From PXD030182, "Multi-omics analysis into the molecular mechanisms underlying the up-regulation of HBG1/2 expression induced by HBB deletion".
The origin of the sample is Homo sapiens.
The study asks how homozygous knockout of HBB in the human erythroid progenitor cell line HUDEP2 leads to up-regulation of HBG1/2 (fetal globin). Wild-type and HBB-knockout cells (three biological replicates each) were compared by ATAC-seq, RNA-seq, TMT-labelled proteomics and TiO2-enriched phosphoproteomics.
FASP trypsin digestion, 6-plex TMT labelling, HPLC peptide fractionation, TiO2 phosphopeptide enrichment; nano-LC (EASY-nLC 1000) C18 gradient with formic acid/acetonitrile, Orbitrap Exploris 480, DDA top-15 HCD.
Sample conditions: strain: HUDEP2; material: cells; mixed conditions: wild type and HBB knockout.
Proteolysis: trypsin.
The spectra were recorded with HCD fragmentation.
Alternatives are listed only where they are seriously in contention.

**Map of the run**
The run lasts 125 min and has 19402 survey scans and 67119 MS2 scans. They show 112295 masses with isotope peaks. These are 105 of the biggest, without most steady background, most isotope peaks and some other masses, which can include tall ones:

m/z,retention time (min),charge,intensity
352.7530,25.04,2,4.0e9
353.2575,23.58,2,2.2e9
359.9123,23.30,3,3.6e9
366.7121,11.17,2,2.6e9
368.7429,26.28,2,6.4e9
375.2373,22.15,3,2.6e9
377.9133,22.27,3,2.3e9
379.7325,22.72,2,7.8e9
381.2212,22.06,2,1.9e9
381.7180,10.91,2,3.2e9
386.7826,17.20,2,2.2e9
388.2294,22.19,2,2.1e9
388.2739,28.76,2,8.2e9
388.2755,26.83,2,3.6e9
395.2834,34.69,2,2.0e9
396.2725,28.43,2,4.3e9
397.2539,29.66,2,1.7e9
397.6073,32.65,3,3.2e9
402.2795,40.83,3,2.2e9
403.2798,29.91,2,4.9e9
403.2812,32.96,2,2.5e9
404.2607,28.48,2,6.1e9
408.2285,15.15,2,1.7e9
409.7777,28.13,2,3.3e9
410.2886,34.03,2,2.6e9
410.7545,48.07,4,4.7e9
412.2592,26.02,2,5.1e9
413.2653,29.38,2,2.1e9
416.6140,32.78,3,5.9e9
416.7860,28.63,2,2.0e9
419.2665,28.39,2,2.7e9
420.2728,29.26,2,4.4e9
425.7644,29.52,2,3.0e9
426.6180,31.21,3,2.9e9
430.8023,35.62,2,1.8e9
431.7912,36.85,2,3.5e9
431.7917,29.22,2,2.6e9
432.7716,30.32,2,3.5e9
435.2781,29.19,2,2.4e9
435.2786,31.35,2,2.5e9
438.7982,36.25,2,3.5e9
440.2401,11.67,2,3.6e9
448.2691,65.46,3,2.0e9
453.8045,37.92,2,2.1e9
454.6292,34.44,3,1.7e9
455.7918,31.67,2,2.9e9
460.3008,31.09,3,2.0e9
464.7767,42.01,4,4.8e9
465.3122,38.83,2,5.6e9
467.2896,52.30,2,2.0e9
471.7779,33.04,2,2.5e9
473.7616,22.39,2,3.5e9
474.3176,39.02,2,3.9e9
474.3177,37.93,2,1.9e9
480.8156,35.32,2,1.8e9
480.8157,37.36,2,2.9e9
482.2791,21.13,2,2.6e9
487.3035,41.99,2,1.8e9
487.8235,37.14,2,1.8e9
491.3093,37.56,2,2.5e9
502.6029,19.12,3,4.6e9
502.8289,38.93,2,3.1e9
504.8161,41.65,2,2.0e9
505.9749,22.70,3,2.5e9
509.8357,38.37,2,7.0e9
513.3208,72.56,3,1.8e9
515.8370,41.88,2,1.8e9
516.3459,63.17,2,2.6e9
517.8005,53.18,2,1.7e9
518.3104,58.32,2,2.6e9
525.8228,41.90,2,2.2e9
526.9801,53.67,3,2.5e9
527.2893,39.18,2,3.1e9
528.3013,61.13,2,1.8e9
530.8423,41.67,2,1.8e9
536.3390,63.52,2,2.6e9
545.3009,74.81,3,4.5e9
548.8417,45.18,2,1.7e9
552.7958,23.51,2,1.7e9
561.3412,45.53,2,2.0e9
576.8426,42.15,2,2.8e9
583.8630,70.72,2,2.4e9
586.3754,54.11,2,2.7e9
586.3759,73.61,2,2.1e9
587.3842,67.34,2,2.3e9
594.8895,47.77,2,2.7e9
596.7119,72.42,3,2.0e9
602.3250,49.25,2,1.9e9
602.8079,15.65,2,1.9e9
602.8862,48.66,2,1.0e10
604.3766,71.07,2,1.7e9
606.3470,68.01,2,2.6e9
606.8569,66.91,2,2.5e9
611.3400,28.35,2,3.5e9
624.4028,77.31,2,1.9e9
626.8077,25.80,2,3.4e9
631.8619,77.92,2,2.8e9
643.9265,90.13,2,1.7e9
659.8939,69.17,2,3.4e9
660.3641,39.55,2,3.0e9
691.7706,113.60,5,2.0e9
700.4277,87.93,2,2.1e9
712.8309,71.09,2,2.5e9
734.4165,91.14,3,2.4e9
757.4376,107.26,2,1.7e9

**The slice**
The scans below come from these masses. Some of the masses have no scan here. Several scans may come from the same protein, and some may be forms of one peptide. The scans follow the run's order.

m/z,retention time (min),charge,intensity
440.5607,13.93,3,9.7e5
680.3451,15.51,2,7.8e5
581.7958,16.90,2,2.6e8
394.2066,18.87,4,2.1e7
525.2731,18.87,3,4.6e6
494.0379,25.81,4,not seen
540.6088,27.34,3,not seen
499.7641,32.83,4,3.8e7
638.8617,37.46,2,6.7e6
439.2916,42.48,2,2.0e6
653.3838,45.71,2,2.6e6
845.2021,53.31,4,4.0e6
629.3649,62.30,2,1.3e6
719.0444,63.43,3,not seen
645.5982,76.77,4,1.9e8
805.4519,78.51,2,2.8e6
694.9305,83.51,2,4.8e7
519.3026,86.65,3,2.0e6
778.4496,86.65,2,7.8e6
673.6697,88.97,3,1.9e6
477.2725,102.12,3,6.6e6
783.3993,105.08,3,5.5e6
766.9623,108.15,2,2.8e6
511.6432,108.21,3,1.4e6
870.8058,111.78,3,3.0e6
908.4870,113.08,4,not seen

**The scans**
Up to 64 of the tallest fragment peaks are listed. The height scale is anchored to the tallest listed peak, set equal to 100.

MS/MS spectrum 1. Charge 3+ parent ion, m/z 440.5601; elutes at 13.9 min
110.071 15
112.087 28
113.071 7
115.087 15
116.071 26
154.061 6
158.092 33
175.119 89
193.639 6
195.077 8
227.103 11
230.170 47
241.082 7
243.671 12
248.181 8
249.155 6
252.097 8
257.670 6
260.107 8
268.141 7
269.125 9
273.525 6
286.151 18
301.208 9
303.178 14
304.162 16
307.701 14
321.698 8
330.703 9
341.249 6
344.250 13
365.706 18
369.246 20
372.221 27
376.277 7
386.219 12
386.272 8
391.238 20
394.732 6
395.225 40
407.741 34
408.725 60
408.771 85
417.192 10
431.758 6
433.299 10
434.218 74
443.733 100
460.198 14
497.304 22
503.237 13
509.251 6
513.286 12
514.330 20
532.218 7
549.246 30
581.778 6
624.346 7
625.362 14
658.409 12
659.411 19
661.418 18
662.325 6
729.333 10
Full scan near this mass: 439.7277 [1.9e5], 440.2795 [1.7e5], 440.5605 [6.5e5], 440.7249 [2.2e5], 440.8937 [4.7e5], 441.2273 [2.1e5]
Best match: (+229.16)-RQQEN(+0.98)MQR
Confidence: 99%
Source protein: Eukaryotic translation initiation factor 3 subunit H (EIF3H, O15372)
Matched peaks: {"112.087": "imm R-NH3", "158.092": "y1-NH3", "175.119": "y1", "193.639": "b1 2+", "230.170": "cleaved tag", "249.155": "b2-NH3 2+", "257.670": "b2 2+", "286.151": "y2-NH3", "303.178": "y2", "321.698": "b3 2+", "386.219": "b4 2+", "386.272": "b1", "417.192": "y3-NH3", "434.218": "y3", "443.733": "b5 2+", "497.304": "b2-NH3", "509.251": "b6 2+", "514.330": "b2", "532.218": "y4-NH3", "549.246": "y4", "625.362": "b3-NH3"}

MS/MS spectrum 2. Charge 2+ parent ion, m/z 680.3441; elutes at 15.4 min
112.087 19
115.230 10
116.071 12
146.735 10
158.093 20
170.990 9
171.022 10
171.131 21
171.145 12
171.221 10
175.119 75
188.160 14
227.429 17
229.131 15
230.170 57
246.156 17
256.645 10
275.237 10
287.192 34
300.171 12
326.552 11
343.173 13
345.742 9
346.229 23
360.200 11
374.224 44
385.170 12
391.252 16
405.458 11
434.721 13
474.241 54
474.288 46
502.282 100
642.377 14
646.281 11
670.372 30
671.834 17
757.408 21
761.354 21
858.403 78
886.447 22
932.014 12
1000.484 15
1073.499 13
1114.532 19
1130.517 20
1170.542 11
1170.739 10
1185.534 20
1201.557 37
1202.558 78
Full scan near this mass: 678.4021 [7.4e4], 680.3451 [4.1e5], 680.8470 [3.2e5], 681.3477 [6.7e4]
Best match: (+229.16)-GSQPASEGGNAR
Confidence: 99%
Source protein: Isoform 2 of Zinc finger FYVE domain-containing protein 21 (ZFYVE21, Q9BQ24-2)
Matched peaks: {"112.087": "imm R-NH3", "158.093": "y1-NH3", "175.119": "y1", "229.131": "y2-NH3", "230.170": "cleaved tag", "246.156": "y2", "287.192": "b1", "343.173": "y3-NH3", "346.229": "a2", "360.200": "y3", "374.224": "b2", "385.170": "internal PASE", "474.241": "y5", "474.288": "a3", "502.282": "b3", "642.377": "a5", "670.372": "b5", "671.834": "precursor-NH3 2+", "757.408": "b6", "761.354": "y8", "858.403": "y9", "886.447": "b7", "1000.484": "b9", "1073.499": "y11", "1114.532": "b10"}

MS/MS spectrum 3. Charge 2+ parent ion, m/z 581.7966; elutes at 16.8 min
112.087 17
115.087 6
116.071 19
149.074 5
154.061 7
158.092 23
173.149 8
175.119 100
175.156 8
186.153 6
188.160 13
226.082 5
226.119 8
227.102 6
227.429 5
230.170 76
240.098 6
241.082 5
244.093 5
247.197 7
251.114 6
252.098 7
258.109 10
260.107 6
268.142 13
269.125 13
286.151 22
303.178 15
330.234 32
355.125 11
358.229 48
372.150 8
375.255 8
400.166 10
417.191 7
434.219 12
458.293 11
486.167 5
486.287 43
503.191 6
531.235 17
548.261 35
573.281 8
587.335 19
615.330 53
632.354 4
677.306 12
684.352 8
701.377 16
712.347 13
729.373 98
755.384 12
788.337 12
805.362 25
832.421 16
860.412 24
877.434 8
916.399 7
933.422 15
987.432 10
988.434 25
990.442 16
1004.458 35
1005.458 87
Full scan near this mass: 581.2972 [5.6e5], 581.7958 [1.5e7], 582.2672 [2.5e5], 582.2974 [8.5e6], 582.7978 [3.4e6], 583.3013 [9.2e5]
Relative to scan 1, this peptide measures about 157.08 Da lighter. Recurring here: that scan's y1, y2 and y3.
Best match: (+229.16)-QQENMQR
Confidence: 99%
Source protein: Eukaryotic translation initiation factor 3 subunit H (EIF3H, O15372)
Matched peaks: {"112.087": "imm R-NH3", "158.092": "y1-NH3", "175.119": "y1", "226.082": "internal EN-H2O", "230.170": "cleaved tag", "240.098": "internal QE-H2O", "244.093": "internal EN", "258.109": "internal QE", "260.107": "internal MQ", "286.151": "y2-NH3", "303.178": "y2", "330.234": "a1", "358.229": "b1", "372.150": "internal QEN", "417.191": "y3-NH3", "434.219": "y3", "458.293": "a2", "486.287": "b2", "503.191": "internal QENM", "531.235": "y4-NH3", "548.261": "y4", "573.281": "precursor-NH3 2+", "587.335": "a3", "615.330": "b3", "677.306": "y5", "701.377": "a4", "712.347": "b4-NH3", "729.373": "b4", "788.337": "y6-NH3", "805.362": "y6", "832.421": "a5", "860.412": "b5"}

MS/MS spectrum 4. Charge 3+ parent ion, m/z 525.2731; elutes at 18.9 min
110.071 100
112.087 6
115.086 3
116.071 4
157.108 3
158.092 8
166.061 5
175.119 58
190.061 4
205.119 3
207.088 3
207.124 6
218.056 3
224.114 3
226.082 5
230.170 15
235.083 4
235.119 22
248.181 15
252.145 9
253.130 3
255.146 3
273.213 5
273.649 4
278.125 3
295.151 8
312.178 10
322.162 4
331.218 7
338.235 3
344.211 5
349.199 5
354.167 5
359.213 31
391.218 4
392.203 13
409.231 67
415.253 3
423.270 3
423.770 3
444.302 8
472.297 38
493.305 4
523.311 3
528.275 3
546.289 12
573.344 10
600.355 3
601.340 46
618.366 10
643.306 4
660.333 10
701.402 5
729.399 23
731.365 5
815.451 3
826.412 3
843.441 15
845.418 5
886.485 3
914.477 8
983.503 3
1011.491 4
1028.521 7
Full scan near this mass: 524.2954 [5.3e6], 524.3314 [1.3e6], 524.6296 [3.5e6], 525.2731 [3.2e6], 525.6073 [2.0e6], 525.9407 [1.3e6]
Best match: (+229.16)-ELEQNANHPHR
Confidence: 99%
Source protein: BAG family molecular chaperone regulator 5 (BAG5, Q9UL15)
Matched peaks: {"110.071": "imm H", "112.087": "imm R-NH3", "157.108": "y1-H2O", "158.092": "y1-NH3", "175.119": "y1", "205.119": "y3 2+", "207.124": "internal HP-CO", "230.170": "cleaved tag", "235.119": "internal HP", "273.649": "y4 2+", "295.151": "y2-NH3", "312.178": "y2", "331.218": "a1", "359.213": "b1", "391.218": "y3-H2O", "392.203": "y3-NH3", "409.231": "y3", "444.302": "a2", "472.297": "b2", "546.289": "y4", "573.344": "a3", "601.340": "b3", "643.306": "y5-NH3", "660.333": "y5", "701.402": "a4", "729.399": "b4", "731.365": "y6", "815.451": "a5", "826.412": "b5-NH3", "843.441": "b5", "845.418": "y7", "886.485": "a6", "914.477": "b6", "1011.491": "b7-NH3", "1028.521": "b7"}

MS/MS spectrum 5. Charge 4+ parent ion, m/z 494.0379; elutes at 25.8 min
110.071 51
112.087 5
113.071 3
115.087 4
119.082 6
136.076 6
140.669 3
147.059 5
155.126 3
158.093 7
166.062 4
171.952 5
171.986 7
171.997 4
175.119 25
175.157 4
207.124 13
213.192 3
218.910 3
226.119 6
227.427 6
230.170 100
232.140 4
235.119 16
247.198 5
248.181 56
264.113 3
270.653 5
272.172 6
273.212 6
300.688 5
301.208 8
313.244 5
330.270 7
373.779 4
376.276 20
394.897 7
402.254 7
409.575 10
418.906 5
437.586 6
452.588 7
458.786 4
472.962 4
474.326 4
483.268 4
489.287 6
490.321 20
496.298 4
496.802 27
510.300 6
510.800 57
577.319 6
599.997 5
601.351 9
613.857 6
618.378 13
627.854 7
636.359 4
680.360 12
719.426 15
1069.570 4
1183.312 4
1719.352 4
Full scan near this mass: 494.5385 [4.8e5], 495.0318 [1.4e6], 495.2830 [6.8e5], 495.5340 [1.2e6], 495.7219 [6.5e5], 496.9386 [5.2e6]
Best match: [+229.1629]-ATSC[+71.0371]K[+229.1629]PHTQNK[+229.1629]
Confidence: 90%
Source protein: Zinc finger MYM-type protein 4 (ZMYM4, Q5VZL5)
Matched peaks: {"110.071": "imm H", "230.170": "cleaved tag", "273.212": "a1", "301.208": "b1", "376.276": "y1", "402.254": "b2", "418.906": "b7 3+", "452.588": "b8 3+", "489.287": "b3", "490.321": "y2", "510.800": "b5 2+", "601.351": "y3-NH3", "618.378": "y3", "627.854": "b7 2+", "719.426": "y4"}

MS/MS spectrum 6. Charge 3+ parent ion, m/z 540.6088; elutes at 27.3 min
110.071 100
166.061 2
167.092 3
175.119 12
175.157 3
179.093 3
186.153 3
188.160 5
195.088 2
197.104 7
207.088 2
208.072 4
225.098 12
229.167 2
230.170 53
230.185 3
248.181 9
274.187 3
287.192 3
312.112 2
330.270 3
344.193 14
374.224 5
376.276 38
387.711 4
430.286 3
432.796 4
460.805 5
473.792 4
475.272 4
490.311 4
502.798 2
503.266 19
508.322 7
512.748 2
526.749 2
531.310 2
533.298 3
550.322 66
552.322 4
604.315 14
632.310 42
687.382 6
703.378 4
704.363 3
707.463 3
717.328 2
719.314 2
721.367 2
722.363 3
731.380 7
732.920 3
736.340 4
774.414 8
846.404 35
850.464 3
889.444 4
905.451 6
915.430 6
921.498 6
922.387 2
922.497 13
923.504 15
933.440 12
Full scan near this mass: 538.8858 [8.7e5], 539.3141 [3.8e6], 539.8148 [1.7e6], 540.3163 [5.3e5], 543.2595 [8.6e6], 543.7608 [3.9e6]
Best match: [+229.1629]-GSEEVDSHC[+71.0371]K[+229.1629]
Confidence: 90%
Source protein: Ribosomal biogenesis protein LAS1L (LAS1L, Q9Y4W2)
Matched peaks: {"110.071": "imm H", "197.104": "internal SH-CO", "207.088": "internal SH-H2O", "225.098": "internal SH", "230.170": "cleaved tag", "287.192": "b1", "312.112": "internal HC[+71.0371]", "344.193": "y3 2+", "374.224": "b2", "376.276": "y1", "387.711": "y4 2+", "475.272": "a3", "503.266": "b3", "526.749": "b8-H2O 2+", "533.298": "y2-NH3", "550.322": "y2", "604.315": "a4", "632.310": "b4", "687.382": "y3", "703.378": "a5", "731.380": "b5", "774.414": "y4", "846.404": "b6", "889.444": "y5", "915.430": "b7-H2O", "933.440": "b7"}

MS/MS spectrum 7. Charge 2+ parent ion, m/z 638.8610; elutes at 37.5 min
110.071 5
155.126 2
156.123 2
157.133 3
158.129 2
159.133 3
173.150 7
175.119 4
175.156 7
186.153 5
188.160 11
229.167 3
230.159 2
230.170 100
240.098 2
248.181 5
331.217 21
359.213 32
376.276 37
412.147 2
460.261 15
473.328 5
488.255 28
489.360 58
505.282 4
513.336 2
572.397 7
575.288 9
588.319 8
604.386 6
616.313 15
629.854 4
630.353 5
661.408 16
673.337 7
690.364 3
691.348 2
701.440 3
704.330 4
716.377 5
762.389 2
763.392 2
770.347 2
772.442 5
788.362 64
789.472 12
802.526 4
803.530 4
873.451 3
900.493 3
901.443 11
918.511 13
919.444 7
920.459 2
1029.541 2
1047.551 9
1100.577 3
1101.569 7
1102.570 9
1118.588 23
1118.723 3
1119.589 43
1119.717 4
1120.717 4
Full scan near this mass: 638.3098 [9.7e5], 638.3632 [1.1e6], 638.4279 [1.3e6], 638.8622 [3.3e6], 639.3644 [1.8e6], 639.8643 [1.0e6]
Best match: (+229.16)-EEQGDLK(+229.16)
Confidence: 99%
Source protein: Zinc finger MYM-type protein 4 (ZMYM4, Q5VZL5)
Matched peaks: {"230.170": "cleaved tag", "331.217": "a1", "359.213": "b1", "376.276": "y1", "460.261": "a2", "488.255": "b2", "489.360": "y2", "588.319": "a3", "604.386": "y3", "616.313": "b3", "629.854": "precursor-H2O 2+", "630.353": "precursor-NH3 2+", "661.408": "y4", "673.337": "b4", "770.347": "b5-H2O", "772.442": "y5-NH3", "788.362": "b5", "789.472": "y5", "873.451": "a6", "900.493": "y6-H2O", "901.443": "b6", "918.511": "y6"}

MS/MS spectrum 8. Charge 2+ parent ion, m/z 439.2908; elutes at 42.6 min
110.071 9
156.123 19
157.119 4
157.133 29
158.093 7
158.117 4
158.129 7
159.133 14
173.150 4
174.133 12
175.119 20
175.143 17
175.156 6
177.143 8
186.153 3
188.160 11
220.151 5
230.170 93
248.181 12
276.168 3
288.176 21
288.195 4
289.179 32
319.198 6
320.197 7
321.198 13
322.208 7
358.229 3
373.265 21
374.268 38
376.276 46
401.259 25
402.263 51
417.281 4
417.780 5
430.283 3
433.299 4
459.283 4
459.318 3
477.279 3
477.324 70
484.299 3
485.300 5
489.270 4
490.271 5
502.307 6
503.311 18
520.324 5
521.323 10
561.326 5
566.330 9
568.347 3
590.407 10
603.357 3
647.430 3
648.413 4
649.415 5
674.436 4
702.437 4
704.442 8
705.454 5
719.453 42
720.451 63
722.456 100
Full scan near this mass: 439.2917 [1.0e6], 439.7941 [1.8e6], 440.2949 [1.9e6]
Best match: unidentified

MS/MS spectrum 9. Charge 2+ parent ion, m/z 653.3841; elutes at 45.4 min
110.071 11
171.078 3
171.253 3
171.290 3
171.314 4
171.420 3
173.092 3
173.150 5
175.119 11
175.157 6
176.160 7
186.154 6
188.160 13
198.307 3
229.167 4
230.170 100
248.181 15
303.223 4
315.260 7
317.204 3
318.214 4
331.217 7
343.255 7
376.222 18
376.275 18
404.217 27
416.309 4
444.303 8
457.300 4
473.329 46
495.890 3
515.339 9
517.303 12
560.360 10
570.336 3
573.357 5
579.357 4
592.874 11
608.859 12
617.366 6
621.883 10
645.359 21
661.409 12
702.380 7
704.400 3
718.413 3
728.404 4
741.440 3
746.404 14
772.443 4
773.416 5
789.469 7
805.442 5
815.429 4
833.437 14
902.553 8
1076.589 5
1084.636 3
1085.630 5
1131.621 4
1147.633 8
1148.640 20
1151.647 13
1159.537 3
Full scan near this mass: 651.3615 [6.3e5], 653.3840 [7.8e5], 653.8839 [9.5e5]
Best match: [+229.1629]-C[+71.0371]LQTSPK[+229.1629]
Confidence: 90%
Source protein: Zinc finger MYM-type protein 4 (ZMYM4, Q5VZL5)
Matched peaks: {"230.170": "cleaved tag", "376.222": "a1", "376.275": "y1", "404.217": "b1", "473.329": "y2", "517.303": "b2", "560.360": "y3", "617.366": "a3", "645.359": "b3", "661.409": "y4", "718.413": "a4", "728.404": "b4-H2O", "746.404": "b4", "772.443": "y5-NH3", "789.469": "y5", "805.442": "a5", "815.429": "b5-H2O", "833.437": "b5", "902.553": "y6"}

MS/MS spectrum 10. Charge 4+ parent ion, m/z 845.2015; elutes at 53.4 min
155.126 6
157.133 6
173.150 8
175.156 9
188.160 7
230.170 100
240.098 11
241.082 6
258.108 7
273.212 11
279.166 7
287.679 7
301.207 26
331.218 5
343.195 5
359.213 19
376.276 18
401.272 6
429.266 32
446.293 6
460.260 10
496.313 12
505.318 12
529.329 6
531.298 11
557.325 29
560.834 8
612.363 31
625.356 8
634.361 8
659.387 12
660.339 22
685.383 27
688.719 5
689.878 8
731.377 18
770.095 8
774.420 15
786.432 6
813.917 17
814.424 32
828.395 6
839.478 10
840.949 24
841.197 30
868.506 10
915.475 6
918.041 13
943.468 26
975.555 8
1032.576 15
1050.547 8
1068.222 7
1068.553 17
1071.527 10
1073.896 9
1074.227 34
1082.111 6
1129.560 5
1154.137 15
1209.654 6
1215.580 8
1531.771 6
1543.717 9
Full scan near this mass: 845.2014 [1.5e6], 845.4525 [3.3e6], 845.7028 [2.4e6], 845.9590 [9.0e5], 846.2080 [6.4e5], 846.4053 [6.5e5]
Best match: (+229.16)-AQQQEEQGSVNDVK(+229.16)EEEK(+229.16)EEK(+229.16)
Confidence: 99%
Source protein: Ribosomal biogenesis protein LAS1L (LAS1L, Q9Y4W2)
Matched peaks: {"230.170": "cleaved tag", "240.098": "internal QE-H2O", "258.108": "internal QE", "273.212": "a1", "301.207": "b1", "376.276": "y1", "401.272": "a2", "429.266": "b2", "496.313": "y4 2+", "505.318": "y2", "529.329": "a3", "557.325": "b3", "560.834": "y5 2+", "612.363": "y9 3+", "625.356": "y6 2+", "634.361": "y3", "685.383": "b4", "688.719": "y11 3+", "689.878": "y7 2+", "786.432": "a5", "814.424": "b5", "840.949": "precursor-NH3 4+", "841.197": "precursor-NH3 4+ 13C", "868.506": "y8 2+", "915.475": "b18 3+", "918.041": "y9 2+", "943.468": "b6", "975.555": "y10 2+", "1032.576": "y11 2+", "1071.527": "b7", "1082.111": "y12 2+", "1129.560": "b16 2+", "1154.137": "y14 2+", "1209.654": "y15-NH3 2+", "1215.580": "b9", "1543.717": "b12"}

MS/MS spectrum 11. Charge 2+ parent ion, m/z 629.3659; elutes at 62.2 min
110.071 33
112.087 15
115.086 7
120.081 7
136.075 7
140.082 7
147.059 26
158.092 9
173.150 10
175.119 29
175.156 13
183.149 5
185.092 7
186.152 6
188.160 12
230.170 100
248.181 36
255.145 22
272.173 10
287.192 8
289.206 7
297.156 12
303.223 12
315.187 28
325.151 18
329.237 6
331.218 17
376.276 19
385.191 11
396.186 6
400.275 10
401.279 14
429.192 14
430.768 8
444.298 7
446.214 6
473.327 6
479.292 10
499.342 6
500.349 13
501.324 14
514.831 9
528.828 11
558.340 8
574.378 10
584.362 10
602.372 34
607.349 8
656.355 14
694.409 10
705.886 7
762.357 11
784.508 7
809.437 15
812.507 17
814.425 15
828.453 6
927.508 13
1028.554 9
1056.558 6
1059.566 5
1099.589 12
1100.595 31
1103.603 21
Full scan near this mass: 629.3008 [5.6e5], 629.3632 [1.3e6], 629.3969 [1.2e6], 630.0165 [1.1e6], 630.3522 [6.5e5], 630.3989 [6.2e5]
Best match: [+229.1629]-TLGTPLC[+71.0371]PR
Confidence: 90%
Source protein: WD repeat-containing protein 20 (WDR20, Q8TBZ3)
Matched peaks: {"112.087": "imm R-NH3", "158.092": "y1-NH3", "175.119": "y1", "230.170": "cleaved tag", "255.145": "y2-NH3", "272.173": "y2", "303.223": "a1", "331.218": "b1", "385.191": "internal PLC[+71.0371]", "429.192": "y3-NH3", "444.298": "b2", "446.214": "y3", "473.327": "a3", "501.324": "b3", "574.378": "a4", "584.362": "b4-H2O", "602.372": "b4", "656.355": "y5", "784.508": "a6", "812.507": "b6", "814.425": "y7", "927.508": "y8"}

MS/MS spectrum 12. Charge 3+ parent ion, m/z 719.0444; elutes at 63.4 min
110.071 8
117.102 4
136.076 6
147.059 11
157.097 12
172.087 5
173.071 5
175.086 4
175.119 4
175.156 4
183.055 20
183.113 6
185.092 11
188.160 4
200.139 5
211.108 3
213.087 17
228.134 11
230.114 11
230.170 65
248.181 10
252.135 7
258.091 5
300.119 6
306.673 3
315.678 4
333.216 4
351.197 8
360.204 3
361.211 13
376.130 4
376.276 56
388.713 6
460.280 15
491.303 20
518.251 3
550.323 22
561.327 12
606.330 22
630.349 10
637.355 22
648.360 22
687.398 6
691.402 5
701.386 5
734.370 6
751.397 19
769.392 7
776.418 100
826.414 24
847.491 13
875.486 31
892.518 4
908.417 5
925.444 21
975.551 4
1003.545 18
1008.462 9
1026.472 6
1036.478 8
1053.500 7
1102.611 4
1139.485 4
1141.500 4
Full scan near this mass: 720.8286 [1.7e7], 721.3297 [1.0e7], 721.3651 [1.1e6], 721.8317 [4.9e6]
Best match: [+229.1629]-MVTSAGVQVQC[+71.0371]NSC[+71.0371]K[+229.1629]
Confidence: 90%
Source protein: Zinc finger MYM-type protein 4 (ZMYM4, Q5VZL5)
Matched peaks: {"157.097": "internal GV", "200.139": "internal VQ-CO", "228.134": "internal VQ", "230.170": "cleaved tag", "333.216": "a1", "361.211": "b1", "376.130": "internal C[+71.0371]NS", "376.276": "y1", "460.280": "b2", "518.251": "y6-H2O 2+", "550.323": "y2", "561.327": "b3", "630.349": "b4-H2O", "637.355": "y3", "648.360": "b4", "701.386": "b5-H2O", "734.370": "y4-NH3", "751.397": "y4", "776.418": "b6", "847.491": "a7", "875.486": "b7", "908.417": "y5-NH3", "925.444": "y5", "975.551": "a8", "1003.545": "b8", "1036.478": "y6-NH3", "1053.500": "y6", "1102.611": "b9"}

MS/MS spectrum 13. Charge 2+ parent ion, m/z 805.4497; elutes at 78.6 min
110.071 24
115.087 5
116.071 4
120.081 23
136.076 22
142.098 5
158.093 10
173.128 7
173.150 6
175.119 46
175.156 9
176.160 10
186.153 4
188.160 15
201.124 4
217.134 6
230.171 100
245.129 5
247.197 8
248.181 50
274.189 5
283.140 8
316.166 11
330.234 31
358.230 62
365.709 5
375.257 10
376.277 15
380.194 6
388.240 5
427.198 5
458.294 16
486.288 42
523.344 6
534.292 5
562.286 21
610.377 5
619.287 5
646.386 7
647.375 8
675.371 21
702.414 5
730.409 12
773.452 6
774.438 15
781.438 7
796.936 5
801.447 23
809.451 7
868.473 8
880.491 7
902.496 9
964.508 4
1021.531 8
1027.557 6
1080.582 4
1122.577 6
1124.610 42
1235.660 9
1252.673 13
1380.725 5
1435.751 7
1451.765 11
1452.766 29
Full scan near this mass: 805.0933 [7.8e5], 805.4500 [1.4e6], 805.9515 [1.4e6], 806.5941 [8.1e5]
Best match: (+229.16)-QQPFAYGTLTVR
Confidence: 99%
Source protein: 4'-phosphopantetheine phosphatase (PANK4, Q9NVE7)
Matched peaks: {"120.081": "imm F", "136.076": "imm Y", "158.093": "y1-NH3", "173.128": "internal TV-CO", "175.119": "y1", "201.124": "internal TV", "217.134": "internal PF-CO", "230.171": "cleaved tag", "245.129": "internal PF", "274.189": "y2", "316.166": "internal PFA", "330.234": "a1", "358.230": "b1", "458.294": "a2", "486.288": "b2", "646.386": "y6", "702.414": "a4", "730.409": "b4", "773.452": "a5", "796.936": "precursor-NH3 2+", "801.447": "b5", "809.451": "y7", "880.491": "y8", "964.508": "b6", "1021.531": "b7", "1027.557": "y9", "1122.577": "b8", "1124.610": "y10", "1235.660": "b9", "1252.673": "y11"}

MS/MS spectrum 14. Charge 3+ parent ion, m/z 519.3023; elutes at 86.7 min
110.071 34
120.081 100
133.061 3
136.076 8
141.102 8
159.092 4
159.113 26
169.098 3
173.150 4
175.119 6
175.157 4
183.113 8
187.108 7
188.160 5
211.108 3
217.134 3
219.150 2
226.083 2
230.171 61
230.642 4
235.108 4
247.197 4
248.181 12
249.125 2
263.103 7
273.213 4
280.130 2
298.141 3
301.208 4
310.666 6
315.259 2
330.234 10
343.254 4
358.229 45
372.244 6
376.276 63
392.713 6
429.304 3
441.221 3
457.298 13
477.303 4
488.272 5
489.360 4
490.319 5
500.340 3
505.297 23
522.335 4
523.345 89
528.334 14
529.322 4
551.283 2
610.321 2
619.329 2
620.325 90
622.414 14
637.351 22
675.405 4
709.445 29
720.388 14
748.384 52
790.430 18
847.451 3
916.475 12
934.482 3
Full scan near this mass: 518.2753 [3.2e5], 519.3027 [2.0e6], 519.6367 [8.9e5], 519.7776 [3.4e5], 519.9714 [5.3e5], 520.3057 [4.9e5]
Best match: (+229.16)-QFDQVSVFK(+229.16)
Confidence: 99%
Source protein: Zinc finger MYM-type protein 4 (ZMYM4, Q5VZL5)
Matched peaks: {"120.081": "imm F", "159.113": "internal VS-CO", "169.098": "internal VS-H2O", "187.108": "internal VS", "230.171": "cleaved tag", "235.108": "internal FD-CO", "263.103": "internal FD", "330.234": "a1", "358.229": "b1", "376.276": "y1", "477.303": "a2", "488.272": "b2-NH3", "505.297": "b2", "523.345": "y2", "620.325": "b3", "622.414": "y3", "709.445": "y4", "720.388": "a4", "748.384": "b4", "847.451": "b5", "916.475": "b6-H2O", "934.482": "b6"}

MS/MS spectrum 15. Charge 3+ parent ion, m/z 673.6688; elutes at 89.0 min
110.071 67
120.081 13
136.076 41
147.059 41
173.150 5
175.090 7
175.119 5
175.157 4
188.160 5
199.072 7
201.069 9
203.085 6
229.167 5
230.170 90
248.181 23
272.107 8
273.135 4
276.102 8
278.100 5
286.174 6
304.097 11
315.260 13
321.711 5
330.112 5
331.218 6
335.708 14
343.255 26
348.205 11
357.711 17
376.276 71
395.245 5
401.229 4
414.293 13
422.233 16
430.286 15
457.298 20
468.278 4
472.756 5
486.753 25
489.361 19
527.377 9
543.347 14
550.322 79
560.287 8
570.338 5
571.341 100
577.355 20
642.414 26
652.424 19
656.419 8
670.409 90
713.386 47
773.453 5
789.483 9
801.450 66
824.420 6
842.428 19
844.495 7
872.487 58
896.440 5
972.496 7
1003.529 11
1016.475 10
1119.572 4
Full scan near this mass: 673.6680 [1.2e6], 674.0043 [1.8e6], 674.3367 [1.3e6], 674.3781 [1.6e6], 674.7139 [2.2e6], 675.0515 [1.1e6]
Best match: [+229.1629]-INNVMAMC[+71.0371]EYC[+71.0371]K[+229.1629]
Confidence: 90%
Source protein: Zinc finger MYM-type protein 4 (ZMYM4, Q5VZL5)
Matched peaks: {"136.076": "imm Y", "175.090": "internal MA-CO", "203.085": "internal MA", "230.170": "cleaved tag", "276.102": "internal C[+71.0371]E-CO", "304.097": "internal C[+71.0371]E", "315.260": "a1", "343.255": "b1", "376.276": "y1", "457.298": "b2", "543.347": "a3", "550.322": "y2", "571.341": "b3", "642.414": "a4", "670.409": "b4", "713.386": "y3", "773.453": "a5", "801.450": "b5", "824.420": "y4-H2O", "842.428": "y4", "844.495": "a6", "872.487": "b6", "1003.529": "b7", "1016.475": "y5"}
Likely also present: (+229.16)-TVFHEEFIHYLK(+229.16), 3+, precursor 674.38. Ions: b2 430.286, y2 489.361, b3 577.355, y3 652.424, y4 789.483, b6 972.496, b7 1119.572

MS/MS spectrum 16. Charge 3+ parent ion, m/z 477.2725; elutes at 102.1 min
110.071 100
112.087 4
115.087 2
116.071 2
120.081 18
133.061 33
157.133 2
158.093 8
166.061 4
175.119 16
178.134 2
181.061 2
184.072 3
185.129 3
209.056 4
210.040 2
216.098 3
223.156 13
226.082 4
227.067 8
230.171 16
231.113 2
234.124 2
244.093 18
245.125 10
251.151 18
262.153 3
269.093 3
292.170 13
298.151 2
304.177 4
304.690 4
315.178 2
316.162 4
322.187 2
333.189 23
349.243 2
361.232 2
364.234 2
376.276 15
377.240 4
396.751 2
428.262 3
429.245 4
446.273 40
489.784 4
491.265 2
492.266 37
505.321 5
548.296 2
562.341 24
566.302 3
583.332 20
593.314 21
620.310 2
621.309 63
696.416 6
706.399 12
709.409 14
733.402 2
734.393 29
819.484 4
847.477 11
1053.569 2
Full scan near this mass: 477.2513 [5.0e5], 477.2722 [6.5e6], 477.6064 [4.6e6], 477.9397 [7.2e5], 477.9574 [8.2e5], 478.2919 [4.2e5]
Best match: (+229.16)-FDELLHLASR
Confidence: 99%
Source protein: 4'-phosphopantetheine phosphatase (PANK4, Q9NVE7)
Matched peaks: {"110.071": "imm H", "112.087": "imm R-NH3", "120.081": "imm F", "157.133": "internal LA-CO", "158.093": "y1-NH3", "175.119": "y1", "185.129": "internal LA", "223.156": "internal LH-CO", "230.171": "cleaved tag", "245.125": "y2-NH3", "251.151": "internal LH", "262.153": "y2", "292.170": "y5 2+", "315.178": "y3-H2O", "316.162": "y3-NH3", "322.187": "internal HLA", "333.189": "y3", "349.243": "a1", "364.234": "internal LLH", "377.240": "b1", "428.262": "y4-H2O", "429.245": "y4-NH3", "446.273": "y4", "492.266": "b2", "566.302": "y5-NH3", "583.332": "y5", "593.314": "a3", "621.309": "b3", "696.416": "y6", "706.399": "a4", "734.393": "b4", "819.484": "a5", "847.477": "b5", "1053.569": "y9"}

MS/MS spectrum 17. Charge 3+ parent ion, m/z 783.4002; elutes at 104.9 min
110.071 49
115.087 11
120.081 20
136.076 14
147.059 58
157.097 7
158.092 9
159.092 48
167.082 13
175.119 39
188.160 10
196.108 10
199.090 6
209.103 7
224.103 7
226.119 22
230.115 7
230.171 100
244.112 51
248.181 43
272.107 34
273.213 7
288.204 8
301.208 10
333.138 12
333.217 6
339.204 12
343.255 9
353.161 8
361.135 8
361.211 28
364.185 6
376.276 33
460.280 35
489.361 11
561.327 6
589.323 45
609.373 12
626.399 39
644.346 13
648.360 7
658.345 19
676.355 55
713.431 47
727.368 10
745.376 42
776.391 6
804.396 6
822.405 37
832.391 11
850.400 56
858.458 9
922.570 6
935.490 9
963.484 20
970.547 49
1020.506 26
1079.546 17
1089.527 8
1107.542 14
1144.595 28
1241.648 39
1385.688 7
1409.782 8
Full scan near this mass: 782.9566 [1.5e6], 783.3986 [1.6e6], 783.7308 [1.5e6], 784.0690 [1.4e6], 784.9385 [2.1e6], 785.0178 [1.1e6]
Best match: [+229.1629]-MVESC[+71.0371]LGSPC[+71.0371]WASPQLLR
Confidence: 90%
Source protein: Ribosomal biogenesis protein LAS1L (LAS1L, Q9Y4W2)
Matched peaks: {"158.092": "y1-NH3", "159.092": "imm W", "175.119": "y1", "226.119": "internal PQ", "230.171": "cleaved tag", "244.112": "internal PC[+71.0371]-CO", "272.107": "internal PC[+71.0371]", "288.204": "y2", "333.138": "internal C[+71.0371]W-CO", "333.217": "a1", "339.204": "internal PQL", "361.135": "internal C[+71.0371]W", "361.211": "b1", "460.280": "b2", "561.327": "a3", "589.323": "b3", "609.373": "y5-NH3", "626.399": "y5", "648.360": "a4", "658.345": "b4-H2O", "676.355": "b4", "713.431": "y6", "822.405": "a5", "832.391": "b5-H2O", "850.400": "b5", "935.490": "a6", "963.484": "b6", "970.547": "y8", "1020.506": "b7", "1079.546": "a8", "1089.527": "b8-H2O", "1107.542": "b8", "1144.595": "y9", "1241.648": "y10"}

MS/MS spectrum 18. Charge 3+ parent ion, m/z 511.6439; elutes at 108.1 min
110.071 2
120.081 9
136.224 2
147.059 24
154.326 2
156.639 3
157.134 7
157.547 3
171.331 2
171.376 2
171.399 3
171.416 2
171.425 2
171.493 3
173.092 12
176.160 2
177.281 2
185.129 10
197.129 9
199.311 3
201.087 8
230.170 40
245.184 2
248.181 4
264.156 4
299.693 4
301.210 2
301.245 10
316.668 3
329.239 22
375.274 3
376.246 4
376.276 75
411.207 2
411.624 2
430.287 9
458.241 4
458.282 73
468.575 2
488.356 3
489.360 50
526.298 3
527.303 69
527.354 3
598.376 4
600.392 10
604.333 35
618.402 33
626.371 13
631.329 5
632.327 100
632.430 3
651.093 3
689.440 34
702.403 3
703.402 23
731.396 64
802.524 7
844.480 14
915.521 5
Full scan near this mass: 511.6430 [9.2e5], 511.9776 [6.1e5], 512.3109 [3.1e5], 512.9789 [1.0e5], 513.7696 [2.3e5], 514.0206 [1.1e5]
Best match: [+229.1629]-VEC[+71.0371]VLAELK[+229.1629]
Confidence: 90%
Source protein: Ribosomal biogenesis protein LAS1L (LAS1L, Q9Y4W2)
Matched peaks: {"157.134": "internal LA-CO", "173.092": "internal AE-CO", "185.129": "internal LA", "201.087": "internal AE", "230.170": "cleaved tag", "245.184": "y2 2+", "301.245": "a1", "329.239": "b1", "376.276": "y1", "430.287": "a2", "458.241": "internal C[+71.0371]VLA", "458.282": "b2", "489.360": "y2", "600.392": "y3-H2O", "604.333": "a3", "618.402": "y3", "632.327": "b3", "689.440": "y4", "703.402": "a4", "731.396": "b4", "802.524": "y5", "844.480": "b5", "915.521": "b6"}

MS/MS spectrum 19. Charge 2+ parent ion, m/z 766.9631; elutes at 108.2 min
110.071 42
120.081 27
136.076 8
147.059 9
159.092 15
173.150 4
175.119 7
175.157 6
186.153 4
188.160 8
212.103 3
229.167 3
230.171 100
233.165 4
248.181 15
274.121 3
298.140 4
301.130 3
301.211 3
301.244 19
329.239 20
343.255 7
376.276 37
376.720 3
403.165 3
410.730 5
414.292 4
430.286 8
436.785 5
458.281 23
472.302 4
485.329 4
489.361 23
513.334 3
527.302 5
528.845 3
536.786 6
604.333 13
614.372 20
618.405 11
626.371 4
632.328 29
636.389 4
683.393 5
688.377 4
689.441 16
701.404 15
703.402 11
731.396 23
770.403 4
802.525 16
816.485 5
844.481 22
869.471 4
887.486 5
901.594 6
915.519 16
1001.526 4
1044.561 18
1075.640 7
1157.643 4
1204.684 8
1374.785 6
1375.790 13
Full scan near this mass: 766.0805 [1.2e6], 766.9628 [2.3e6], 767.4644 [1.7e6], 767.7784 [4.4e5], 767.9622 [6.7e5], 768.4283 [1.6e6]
Same neutral mass as scan 18, in a different charge state and at about the same time. Shared peaks include scan 18's b4, b5, b6, y1, y2, y3, y4 and y5.
Best match: [+229.1629]-VEC[+71.0371]VLAELK[+229.1629]
Confidence: 90%
Source protein: Ribosomal biogenesis protein LAS1L (LAS1L, Q9Y4W2)
Matched peaks: {"230.171": "cleaved tag", "274.121": "internal C[+71.0371]V", "301.244": "a1", "329.239": "b1", "376.276": "y1", "403.165": "internal EC[+71.0371]V", "430.286": "a2", "458.281": "b2", "489.361": "y2", "604.333": "a3", "618.405": "y3", "632.328": "b3", "689.441": "y4", "703.402": "a4", "731.396": "b4", "802.525": "y5", "816.485": "a5", "844.481": "b5", "901.594": "y6", "915.519": "b6", "1044.561": "b7", "1075.640": "y7", "1157.643": "b8", "1204.684": "y8"}

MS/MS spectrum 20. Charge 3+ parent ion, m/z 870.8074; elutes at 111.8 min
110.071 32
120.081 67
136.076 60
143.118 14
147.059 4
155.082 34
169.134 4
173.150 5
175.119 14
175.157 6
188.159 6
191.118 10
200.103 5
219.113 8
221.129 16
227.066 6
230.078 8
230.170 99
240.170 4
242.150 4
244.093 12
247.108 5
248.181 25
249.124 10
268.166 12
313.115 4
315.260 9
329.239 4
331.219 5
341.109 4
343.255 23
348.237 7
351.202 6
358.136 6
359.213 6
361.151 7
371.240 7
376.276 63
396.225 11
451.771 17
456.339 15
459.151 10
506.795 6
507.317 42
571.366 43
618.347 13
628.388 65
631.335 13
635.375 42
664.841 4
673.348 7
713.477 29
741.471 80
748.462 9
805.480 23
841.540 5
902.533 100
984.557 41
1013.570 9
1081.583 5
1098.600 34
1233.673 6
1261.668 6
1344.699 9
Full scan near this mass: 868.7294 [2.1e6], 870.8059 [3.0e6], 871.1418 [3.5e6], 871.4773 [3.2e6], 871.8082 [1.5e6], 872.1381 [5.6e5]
Best match: (+229.16)-LLDGIQDNYTFAQPGIQMK(+229.16)
Confidence: 99%
Source protein: TBC1 domain family member 22A (TBC1D22A, Q8WUA7)
Matched peaks: {"120.081": "imm F", "136.076": "imm Y", "155.082": "internal PG", "191.118": "internal FA-CO", "200.103": "internal AQ", "219.113": "internal FA", "221.129": "internal TF-CO", "230.078": "internal DN", "230.170": "cleaved tag", "242.150": "internal IQ", "244.093": "internal QD", "249.124": "internal TF", "268.166": "internal PGI", "315.260": "a1", "343.255": "b1", "358.136": "internal QDN", "376.276": "y1", "396.225": "internal QPGI", "451.771": "y6 2+", "456.339": "b2", "507.317": "y2", "571.366": "b3", "618.347": "y3-NH3", "628.388": "b4", "635.375": "y3", "713.477": "a5", "741.471": "b5", "748.462": "y4", "805.480": "y5", "902.533": "y6", "984.557": "b7", "1013.570": "y7-NH3", "1081.583": "b8-NH3", "1098.600": "b8", "1233.673": "a9", "1261.668": "b9", "1344.699": "b10-H2O"}

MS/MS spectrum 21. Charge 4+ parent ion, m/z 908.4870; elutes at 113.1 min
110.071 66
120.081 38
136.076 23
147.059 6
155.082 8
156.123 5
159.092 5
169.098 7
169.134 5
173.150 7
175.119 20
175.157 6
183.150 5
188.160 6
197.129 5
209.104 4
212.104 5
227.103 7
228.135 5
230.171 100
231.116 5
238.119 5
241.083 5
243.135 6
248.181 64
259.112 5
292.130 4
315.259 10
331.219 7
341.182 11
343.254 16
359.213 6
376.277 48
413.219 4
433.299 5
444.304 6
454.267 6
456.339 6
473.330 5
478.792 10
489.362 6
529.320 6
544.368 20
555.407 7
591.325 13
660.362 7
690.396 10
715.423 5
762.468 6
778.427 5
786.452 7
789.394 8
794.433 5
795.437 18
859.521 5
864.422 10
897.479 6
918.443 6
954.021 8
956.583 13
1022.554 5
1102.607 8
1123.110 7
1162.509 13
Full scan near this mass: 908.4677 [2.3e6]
Best match: not identified

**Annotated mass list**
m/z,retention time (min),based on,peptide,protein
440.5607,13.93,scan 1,(+229.16)-RQQEN(+0.98)MQR,EIF3H
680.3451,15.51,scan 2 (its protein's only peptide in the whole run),(+229.16)-GSQPASEGGNAR,ZFYVE21 (rests on one peptide)
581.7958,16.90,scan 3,(+229.16)-QQENMQR,EIF3H
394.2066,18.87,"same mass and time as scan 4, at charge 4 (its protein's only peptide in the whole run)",(+229.16)-ELEQNANHPHR,BAG5 (rests on one peptide)
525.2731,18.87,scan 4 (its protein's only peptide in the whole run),(+229.16)-ELEQNANHPHR,BAG5 (rests on one peptide)
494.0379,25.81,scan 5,[+229.1629]-ATSC[+71.0371]K[+229.1629]PHTQNK[+229.1629],ZMYM4
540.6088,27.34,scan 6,[+229.1629]-GSEEVDSHC[+71.0371]K[+229.1629],LAS1L
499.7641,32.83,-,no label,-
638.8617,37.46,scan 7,(+229.16)-EEQGDLK(+229.16),ZMYM4
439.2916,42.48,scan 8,no label,-
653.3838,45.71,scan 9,[+229.1629]-C[+71.0371]LQTSPK[+229.1629],ZMYM4
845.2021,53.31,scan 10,(+229.16)-AQQQEEQGSVNDVK(+229.16)EEEK(+229.16)EEK(+229.16),LAS1L
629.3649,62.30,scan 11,[+229.1629]-TLGTPLC[+71.0371]PR,WDR20
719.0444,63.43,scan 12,[+229.1629]-MVTSAGVQVQC[+71.0371]NSC[+71.0371]K[+229.1629],ZMYM4
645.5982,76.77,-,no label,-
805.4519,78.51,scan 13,(+229.16)-QQPFAYGTLTVR,PANK4
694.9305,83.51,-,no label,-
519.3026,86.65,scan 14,(+229.16)-QFDQVSVFK(+229.16),ZMYM4
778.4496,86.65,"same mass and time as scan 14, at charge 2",(+229.16)-QFDQVSVFK(+229.16),ZMYM4
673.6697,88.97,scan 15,[+229.1629]-INNVMAMC[+71.0371]EYC[+71.0371]K[+229.1629],ZMYM4
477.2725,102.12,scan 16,(+229.16)-FDELLHLASR,PANK4
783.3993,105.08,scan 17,[+229.1629]-MVESC[+71.0371]LGSPC[+71.0371]WASPQLLR,LAS1L
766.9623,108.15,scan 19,[+229.1629]-VEC[+71.0371]VLAELK[+229.1629],LAS1L
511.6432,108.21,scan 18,[+229.1629]-VEC[+71.0371]VLAELK[+229.1629],LAS1L
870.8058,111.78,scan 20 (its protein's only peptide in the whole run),(+229.16)-LLDGIQDNYTFAQPGIQMK(+229.16),TBC1D22A (rests on one peptide)
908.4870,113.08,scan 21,no label,-

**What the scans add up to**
- Scans 1 and 3: 2 peptides of Eukaryotic translation initiation factor 3 subunit H (EIF3H, O15372). These scans cover residues 281-288 of its 352 residues.
- Scans 5, 7, 9, 12, 14 and 15: 6 peptides of Zinc finger MYM-type protein 4 (ZMYM4, Q5VZL5). These scans cover residues 141-149, 569-583, 722-733, 778-784, 956-966 and 1225-1231 of its 1548 residues.
- Scans 6, 10, 17, 18 and 19: 4 peptides of Ribosomal biogenesis protein LAS1L (LAS1L, Q9Y4W2). These scans cover residues 248-257, 304-312, 465-482 and 552-572 of its 734 residues.
- Scans 13 and 16: 2 peptides of 4'-phosphopantetheine phosphatase (PANK4, Q9NVE7). These scans cover residues 235-244 and 493-504 of its 773 residues.